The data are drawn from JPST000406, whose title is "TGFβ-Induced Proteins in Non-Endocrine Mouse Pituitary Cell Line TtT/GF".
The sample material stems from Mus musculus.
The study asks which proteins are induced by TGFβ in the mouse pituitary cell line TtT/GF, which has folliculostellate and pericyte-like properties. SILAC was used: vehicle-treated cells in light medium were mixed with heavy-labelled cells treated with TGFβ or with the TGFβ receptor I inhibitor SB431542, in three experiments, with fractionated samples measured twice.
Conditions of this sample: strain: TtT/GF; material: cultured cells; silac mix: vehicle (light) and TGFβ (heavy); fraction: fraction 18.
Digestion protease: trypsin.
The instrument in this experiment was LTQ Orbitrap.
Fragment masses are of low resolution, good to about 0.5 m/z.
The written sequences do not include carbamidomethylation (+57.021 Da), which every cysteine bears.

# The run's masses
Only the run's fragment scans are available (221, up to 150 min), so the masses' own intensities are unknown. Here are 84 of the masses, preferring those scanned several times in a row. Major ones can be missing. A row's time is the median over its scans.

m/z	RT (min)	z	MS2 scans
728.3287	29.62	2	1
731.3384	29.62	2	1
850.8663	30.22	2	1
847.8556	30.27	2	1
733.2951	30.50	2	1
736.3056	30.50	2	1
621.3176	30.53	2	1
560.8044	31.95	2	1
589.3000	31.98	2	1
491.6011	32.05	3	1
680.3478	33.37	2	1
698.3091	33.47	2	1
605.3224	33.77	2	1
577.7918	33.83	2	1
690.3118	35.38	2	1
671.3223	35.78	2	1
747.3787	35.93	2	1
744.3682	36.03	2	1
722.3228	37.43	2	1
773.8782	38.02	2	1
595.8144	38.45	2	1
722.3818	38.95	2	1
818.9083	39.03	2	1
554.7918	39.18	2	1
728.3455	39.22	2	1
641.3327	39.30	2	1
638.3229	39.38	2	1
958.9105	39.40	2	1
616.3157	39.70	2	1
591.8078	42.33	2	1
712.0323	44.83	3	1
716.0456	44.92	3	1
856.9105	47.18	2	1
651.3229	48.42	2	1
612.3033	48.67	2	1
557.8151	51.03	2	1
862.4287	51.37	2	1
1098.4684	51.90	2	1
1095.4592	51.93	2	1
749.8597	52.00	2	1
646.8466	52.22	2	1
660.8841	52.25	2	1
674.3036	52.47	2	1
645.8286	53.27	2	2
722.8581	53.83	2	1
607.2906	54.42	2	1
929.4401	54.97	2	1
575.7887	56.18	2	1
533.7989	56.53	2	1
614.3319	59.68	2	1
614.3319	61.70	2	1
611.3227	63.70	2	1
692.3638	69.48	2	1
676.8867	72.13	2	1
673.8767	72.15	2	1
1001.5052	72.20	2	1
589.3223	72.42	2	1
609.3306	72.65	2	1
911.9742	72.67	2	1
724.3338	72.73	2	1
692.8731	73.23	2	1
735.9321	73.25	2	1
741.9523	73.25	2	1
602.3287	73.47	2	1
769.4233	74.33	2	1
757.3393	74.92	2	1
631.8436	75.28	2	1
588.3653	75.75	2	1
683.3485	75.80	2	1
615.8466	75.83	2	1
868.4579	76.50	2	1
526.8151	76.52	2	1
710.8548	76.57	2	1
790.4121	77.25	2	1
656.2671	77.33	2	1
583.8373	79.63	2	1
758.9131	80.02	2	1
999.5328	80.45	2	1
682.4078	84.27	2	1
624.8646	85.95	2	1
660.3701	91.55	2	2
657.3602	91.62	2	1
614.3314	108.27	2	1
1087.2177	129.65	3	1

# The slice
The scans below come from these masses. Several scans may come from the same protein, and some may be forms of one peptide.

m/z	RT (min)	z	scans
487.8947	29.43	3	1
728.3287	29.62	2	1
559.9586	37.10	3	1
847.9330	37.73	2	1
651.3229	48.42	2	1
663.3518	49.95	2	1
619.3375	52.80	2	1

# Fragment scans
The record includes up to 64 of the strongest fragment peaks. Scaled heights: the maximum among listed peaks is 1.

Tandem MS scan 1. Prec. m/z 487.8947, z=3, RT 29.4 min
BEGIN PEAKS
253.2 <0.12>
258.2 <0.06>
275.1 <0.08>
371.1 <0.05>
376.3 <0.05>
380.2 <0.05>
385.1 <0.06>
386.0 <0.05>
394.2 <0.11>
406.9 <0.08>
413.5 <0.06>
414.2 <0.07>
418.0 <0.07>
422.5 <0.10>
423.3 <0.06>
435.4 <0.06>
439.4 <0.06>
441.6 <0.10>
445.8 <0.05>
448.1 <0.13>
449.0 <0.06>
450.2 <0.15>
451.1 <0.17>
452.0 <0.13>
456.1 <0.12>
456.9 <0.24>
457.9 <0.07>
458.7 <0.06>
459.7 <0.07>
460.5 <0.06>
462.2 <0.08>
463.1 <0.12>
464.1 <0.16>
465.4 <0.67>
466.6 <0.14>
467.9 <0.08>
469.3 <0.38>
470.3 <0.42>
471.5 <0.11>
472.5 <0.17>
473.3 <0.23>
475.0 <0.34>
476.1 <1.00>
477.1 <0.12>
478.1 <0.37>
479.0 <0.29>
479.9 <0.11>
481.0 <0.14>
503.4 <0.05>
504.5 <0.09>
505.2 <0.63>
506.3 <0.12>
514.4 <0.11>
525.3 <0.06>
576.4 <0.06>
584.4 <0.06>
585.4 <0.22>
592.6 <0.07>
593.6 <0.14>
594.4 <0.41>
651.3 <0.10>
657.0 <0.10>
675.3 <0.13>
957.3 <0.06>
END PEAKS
Annotated peaks: 505.2 y5, 253.2 y5++, 675.3 y7, 406.9 y8++, 450.2 y9++, 514.4 y10++, 594.4 y11++, 651.3 y12++, 275.1 b2, 394.2 b6++, 422.5 b7++, 957.3 b8, 418.0 b3-NH3, 470.3 b8-H2O++, 506.3 y5 M+1
What it could be:
#1 CNCQSHGIPASPK(+6) | 0.99
Source protein: Integrin beta-1 (Itgb1, P09055)

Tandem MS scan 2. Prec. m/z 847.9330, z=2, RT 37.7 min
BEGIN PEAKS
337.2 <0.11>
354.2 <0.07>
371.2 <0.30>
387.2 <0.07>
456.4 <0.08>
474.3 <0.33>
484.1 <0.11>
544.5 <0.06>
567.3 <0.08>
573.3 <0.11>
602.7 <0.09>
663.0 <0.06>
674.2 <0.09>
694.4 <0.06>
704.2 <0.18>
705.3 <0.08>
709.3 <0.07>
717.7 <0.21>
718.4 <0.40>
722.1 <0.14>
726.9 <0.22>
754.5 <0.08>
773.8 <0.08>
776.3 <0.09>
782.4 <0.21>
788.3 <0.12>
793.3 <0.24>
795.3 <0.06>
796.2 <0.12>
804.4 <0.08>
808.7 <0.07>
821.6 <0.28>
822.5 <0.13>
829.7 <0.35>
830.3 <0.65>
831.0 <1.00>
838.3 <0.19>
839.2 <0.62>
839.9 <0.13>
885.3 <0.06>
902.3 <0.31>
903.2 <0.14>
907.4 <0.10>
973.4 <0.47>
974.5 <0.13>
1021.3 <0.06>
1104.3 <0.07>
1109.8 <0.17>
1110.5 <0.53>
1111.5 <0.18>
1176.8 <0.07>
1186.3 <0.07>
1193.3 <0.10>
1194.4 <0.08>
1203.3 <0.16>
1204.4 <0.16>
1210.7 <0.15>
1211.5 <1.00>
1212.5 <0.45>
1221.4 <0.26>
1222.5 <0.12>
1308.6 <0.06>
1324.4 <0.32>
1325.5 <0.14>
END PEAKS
Annotated peaks: 387.2 y3, 474.3 y4, 573.3 y5, 674.2 y6, 788.3 y7, 902.3 y8, 973.4 y9, 1110.5 y10, 1211.5 y11, 1324.4 y12, 663.0 y12++, 726.9 y13++, 484.1 b4, 722.1 b6, 793.3 b7, 907.4 b8, 1021.3 b9, 1221.4 b11, 1308.6 b12, 885.3 y8-NH3, 354.2 b3-NH3, 567.3 b5-H2O, 704.2 b6-H2O, 776.3 b7-NH3, 1104.3 b10-H2O, 1204.4 b11-NH3, 694.4 a6, 839.2 prec-H2O++, 903.2 y8 M+1, 974.5 y9 M+1, 1111.5 y10 M+1, 1212.5 y11 M+1, 1222.5 b11 M+1, 1325.5 y12 M+1
What it could be:
#1 NQQITHANNTVSSFK(+6) | 0.99
Source protein: Heat shock protein 105 kDa (Hsph1, Q61699)

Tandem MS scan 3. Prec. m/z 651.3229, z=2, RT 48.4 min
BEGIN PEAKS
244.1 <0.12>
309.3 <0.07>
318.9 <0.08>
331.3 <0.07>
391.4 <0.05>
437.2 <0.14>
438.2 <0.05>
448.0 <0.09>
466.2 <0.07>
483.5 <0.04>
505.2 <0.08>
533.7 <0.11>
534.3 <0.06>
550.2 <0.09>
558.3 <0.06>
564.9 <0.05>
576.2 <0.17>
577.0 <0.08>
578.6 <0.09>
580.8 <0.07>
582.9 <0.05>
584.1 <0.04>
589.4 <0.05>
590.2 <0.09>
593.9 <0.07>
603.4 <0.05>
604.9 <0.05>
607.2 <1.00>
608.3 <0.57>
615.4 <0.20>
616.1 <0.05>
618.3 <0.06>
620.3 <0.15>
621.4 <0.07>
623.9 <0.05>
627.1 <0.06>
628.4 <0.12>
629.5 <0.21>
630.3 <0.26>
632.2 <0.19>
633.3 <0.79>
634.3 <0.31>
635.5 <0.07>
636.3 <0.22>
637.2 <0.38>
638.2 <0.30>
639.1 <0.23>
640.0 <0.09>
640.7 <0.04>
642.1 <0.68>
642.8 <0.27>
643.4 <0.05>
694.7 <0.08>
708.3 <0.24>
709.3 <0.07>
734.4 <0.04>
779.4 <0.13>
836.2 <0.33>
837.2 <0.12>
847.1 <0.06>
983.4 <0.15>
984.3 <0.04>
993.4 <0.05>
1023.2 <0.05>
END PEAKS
Annotated peaks: 437.2 y3, 550.2 y4, 637.2 y5, 708.3 y6, 779.4 y7, 836.2 y8, 983.4 y9, 318.9 b3, 466.2 b4, 993.4 b10, 620.3 y5-NH3, 533.7 y10-H2O++, 505.2 b5-H2O, 576.2 b6-H2O, 734.4 b8-H2O, 642.1 prec-H2O++, 577.0 b6-H2O M+1, 621.4 y5-NH3 M+1, 709.3 y6 M+1, 837.2 y8 M+1, 984.3 y9 M+1
What it could be:
#1 CGTFGAASLQQR(+6) | 0.99
Source protein: Dynein axonemal assembly factor 10 (Dnaaf10, Q8BGF3)

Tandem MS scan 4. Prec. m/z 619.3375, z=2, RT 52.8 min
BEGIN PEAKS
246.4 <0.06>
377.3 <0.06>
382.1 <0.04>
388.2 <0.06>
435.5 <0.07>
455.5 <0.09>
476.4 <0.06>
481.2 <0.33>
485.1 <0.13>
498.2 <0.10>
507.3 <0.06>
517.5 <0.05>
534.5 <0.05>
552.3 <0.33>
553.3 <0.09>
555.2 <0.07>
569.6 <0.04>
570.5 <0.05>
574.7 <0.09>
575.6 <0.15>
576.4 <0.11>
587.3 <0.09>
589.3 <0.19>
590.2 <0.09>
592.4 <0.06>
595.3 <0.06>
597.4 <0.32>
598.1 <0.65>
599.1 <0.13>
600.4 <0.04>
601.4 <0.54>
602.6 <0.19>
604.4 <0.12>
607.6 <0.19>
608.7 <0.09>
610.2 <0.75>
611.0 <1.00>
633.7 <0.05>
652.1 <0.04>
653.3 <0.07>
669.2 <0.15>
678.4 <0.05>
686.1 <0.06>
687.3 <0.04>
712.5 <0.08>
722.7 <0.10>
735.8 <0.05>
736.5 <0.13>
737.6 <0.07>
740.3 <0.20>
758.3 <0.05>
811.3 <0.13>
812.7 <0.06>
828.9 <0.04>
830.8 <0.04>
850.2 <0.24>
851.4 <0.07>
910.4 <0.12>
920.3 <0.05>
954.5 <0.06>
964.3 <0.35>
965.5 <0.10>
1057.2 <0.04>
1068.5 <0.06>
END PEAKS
Annotated peaks: 481.2 y4, 552.3 y5, 736.5 y7, 850.2 y8, 964.3 y9, 388.2 b3, 686.1 b6, 377.3 y3-NH3, 485.1 b4-NH3, 669.2 b6-NH3, 740.3 b7-NH3, 954.5 b9-H2O, 1068.5 b10-NH3, 610.2 prec-H2O++, 553.3 y5 M+1, 737.6 y7 M+1, 851.4 y8 M+1
What it could be:
#1 CLNNLAASQLK(+6) | 0.99
Source protein: Peptidyl-prolyl cis-trans isomerase FKBP8 (Fkbp8, O35465)

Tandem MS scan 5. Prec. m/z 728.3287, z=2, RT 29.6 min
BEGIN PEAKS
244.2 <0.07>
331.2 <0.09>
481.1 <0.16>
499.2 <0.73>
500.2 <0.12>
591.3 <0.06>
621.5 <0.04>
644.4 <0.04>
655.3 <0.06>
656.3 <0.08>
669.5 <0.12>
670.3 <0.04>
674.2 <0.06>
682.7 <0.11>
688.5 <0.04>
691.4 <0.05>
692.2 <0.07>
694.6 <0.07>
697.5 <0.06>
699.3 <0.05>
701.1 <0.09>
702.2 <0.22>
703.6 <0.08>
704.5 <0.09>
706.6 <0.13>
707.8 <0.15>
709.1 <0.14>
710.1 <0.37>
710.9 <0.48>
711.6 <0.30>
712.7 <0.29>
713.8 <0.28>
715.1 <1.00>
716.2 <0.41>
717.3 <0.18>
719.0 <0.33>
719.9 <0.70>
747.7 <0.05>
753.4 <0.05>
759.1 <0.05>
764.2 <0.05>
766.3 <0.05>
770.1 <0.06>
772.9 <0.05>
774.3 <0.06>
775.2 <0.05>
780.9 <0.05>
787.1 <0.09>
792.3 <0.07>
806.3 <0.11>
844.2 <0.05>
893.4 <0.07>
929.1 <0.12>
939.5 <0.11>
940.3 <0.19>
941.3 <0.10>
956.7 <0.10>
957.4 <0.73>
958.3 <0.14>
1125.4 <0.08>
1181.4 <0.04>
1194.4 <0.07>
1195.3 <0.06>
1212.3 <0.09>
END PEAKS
Compared with scan 1, the neutral mass is about 6.02 Da lighter. The peaks in common include scan 1's b8. Moved by the same mass, divided by the ion's charge: scan 1's y5 to 499.2, y7 to 669.5, y11++ to 591.3.
Annotated peaks: 244.2 y2, 331.2 y3, 499.2 y5, 669.5 y7, 806.3 y8, 893.4 y9, 591.3 y11++, 787.1 b6, 844.2 b7, 957.4 b8, 1125.4 b10, 1212.3 b11, 481.1 y5-H2O, 770.1 b6-NH3, 940.3 b8-NH3, 1194.4 b11-H2O, 719.0 prec-H2O++, 500.2 y5 M+1, 670.3 y7 M+1, 941.3 b8-NH3 M+1, 958.3 b8 M+1
What it could be:
#1 CNCQSHGIPASPK | 0.99
Source protein: Integrin beta-1 (Itgb1, P09055)

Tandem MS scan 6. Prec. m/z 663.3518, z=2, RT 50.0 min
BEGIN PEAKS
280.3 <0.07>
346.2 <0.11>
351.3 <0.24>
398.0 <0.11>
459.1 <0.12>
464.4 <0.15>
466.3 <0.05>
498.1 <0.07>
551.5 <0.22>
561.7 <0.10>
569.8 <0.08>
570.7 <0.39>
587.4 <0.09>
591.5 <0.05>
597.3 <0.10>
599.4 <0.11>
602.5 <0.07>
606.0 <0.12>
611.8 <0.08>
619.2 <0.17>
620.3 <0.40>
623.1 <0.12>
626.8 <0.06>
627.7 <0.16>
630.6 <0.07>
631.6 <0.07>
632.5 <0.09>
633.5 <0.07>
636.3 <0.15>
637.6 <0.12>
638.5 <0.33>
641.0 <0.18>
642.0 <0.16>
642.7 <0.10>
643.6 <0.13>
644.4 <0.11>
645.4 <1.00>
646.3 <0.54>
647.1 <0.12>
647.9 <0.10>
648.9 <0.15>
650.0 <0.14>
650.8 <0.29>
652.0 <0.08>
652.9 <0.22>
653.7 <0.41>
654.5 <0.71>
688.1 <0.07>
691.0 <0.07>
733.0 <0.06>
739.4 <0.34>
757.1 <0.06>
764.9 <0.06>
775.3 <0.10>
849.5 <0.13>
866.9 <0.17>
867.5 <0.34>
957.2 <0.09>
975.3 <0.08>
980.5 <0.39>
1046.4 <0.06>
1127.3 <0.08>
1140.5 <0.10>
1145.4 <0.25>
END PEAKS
Annotated peaks: 280.3 y2, 351.3 y3, 464.4 y4, 551.5 y5, 638.5 y6, 739.4 y7, 867.5 y8, 980.5 y9, 1140.5 y10, 570.7 y10++, 346.2 b3, 459.1 b4, 587.4 b5, 688.1 b6, 775.3 b7, 1046.4 b10, 849.5 y8-H2O, 654.5 prec-H2O++
What it could be:
#1 NACLQTSSLAVR(+6) | 0.99
Source protein: SCY1-like protein 2 (Scyl2, Q8CFE4)

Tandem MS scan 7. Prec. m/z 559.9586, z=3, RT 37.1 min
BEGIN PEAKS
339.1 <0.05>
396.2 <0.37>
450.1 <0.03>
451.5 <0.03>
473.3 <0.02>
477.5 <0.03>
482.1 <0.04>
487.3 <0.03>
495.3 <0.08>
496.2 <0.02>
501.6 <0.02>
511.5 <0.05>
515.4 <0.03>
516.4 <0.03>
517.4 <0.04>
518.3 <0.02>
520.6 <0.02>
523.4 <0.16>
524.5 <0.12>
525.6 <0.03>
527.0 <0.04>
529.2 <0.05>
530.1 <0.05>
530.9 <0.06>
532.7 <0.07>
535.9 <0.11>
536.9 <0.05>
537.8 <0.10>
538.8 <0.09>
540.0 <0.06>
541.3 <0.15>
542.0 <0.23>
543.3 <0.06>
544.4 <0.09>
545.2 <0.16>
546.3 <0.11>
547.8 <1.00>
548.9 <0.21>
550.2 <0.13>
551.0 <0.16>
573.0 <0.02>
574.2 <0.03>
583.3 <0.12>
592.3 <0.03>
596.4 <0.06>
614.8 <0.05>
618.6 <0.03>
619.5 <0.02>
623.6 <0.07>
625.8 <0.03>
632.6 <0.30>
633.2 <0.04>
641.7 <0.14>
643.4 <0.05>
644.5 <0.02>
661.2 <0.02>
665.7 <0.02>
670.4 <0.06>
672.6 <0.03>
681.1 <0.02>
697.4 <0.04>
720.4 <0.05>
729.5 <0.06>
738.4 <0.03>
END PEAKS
Annotated peaks: 396.2 y4, 495.3 y5, 596.4 y6, 697.4 y7, 720.4 b7, 542.0 b11++, 641.7 b13++, 583.3 b12-H2O++, 496.2 y5 M+1
What it could be:
#1 TTITTTTSSSTTVGSAR(+6) | 0.90
Source protein: Myeloid-associated differentiation marker (Myadm, O35682)

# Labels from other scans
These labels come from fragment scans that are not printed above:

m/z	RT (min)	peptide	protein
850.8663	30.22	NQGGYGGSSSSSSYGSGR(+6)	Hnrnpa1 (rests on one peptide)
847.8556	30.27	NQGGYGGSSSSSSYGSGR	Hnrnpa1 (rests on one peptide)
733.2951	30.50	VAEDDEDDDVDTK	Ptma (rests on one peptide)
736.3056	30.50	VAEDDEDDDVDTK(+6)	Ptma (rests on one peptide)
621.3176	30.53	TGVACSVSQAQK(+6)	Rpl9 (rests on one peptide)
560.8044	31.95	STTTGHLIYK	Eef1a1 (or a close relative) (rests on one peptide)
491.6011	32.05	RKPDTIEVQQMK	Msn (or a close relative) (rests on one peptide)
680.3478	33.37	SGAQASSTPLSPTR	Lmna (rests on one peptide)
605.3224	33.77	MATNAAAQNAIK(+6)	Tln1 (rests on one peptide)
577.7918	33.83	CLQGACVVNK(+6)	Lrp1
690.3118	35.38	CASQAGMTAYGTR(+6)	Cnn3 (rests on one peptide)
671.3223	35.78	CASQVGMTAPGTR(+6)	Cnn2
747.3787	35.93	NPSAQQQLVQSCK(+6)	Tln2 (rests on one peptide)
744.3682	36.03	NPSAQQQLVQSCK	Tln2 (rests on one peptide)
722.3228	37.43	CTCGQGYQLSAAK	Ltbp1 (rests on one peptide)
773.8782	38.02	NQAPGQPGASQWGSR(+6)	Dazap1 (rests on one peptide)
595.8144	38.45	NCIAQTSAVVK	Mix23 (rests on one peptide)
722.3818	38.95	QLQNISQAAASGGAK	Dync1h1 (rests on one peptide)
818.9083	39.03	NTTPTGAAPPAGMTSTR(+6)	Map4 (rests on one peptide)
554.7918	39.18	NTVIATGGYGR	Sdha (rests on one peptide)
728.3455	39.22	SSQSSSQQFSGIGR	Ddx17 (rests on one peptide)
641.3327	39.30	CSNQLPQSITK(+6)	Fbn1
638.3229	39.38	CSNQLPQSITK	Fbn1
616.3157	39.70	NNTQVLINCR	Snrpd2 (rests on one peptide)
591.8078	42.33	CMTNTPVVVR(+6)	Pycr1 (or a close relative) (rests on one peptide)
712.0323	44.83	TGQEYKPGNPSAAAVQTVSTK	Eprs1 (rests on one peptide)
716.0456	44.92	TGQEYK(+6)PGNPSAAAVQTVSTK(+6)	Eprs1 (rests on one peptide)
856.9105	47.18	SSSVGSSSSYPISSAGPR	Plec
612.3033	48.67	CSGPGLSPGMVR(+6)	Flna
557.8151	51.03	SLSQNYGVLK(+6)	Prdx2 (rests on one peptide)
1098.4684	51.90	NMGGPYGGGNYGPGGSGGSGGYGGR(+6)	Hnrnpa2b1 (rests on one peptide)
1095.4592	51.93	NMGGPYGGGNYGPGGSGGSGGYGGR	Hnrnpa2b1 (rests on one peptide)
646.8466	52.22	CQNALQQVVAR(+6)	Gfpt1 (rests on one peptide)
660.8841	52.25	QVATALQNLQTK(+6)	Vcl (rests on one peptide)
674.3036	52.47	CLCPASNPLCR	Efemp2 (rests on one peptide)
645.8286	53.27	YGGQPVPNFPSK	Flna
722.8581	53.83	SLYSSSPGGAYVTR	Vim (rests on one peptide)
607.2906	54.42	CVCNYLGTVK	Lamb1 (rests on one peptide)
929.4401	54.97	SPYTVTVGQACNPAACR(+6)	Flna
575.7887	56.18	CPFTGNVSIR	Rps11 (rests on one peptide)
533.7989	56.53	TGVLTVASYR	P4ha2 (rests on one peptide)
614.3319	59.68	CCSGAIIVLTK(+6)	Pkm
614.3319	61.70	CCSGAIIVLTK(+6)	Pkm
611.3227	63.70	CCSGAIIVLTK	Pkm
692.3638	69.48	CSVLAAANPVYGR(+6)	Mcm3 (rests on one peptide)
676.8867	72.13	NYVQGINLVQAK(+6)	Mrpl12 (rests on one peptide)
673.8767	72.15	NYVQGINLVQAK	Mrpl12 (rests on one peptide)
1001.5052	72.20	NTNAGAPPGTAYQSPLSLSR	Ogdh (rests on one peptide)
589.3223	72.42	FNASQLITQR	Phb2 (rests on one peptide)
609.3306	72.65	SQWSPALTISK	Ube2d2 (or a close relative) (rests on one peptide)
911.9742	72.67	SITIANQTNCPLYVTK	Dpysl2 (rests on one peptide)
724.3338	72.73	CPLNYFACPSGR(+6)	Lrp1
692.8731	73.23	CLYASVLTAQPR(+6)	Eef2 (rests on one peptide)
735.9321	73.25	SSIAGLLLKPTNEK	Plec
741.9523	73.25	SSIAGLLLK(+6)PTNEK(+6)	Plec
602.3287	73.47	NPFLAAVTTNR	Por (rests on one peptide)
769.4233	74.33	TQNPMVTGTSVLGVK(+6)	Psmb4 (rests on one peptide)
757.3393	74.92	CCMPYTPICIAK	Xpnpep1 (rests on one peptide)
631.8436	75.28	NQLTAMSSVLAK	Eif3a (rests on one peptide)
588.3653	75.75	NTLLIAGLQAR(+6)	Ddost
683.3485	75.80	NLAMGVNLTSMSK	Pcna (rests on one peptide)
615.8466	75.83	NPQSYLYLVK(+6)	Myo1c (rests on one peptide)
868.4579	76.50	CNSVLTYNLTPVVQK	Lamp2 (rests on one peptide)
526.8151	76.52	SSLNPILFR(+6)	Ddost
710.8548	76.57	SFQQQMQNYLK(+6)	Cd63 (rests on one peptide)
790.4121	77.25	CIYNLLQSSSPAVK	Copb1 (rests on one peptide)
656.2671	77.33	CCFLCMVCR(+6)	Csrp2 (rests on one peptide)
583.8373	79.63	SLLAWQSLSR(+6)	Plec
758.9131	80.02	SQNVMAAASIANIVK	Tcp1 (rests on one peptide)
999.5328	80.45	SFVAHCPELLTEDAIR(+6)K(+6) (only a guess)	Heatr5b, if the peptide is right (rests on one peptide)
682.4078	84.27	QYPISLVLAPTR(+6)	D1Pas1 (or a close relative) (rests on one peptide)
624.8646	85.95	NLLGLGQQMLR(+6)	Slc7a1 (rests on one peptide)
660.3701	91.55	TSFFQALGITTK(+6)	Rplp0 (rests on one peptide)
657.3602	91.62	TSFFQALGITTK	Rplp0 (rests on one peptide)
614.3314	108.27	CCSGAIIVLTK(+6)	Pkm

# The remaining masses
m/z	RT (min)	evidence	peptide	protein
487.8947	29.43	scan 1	CNCQSHGIPASPK(+6)	Itgb1
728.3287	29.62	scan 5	CNCQSHGIPASPK	Itgb1
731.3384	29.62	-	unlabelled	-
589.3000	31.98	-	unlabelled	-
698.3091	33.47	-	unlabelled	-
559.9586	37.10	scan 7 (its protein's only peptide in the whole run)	TTITTTTSSSTTVGSAR(+6)	Myadm (rests on one peptide)
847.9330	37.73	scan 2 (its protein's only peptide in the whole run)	NQQITHANNTVSSFK(+6)	Hsph1 (rests on one peptide)
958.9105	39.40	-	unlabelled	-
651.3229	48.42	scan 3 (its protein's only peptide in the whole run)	CGTFGAASLQQR(+6)	Dnaaf10 (rests on one peptide)
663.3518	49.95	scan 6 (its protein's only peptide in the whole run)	NACLQTSSLAVR(+6)	Scyl2 (rests on one peptide)
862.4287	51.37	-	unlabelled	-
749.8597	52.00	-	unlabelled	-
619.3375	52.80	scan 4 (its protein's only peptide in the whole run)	CLNNLAASQLK(+6)	Fkbp8 (rests on one peptide)
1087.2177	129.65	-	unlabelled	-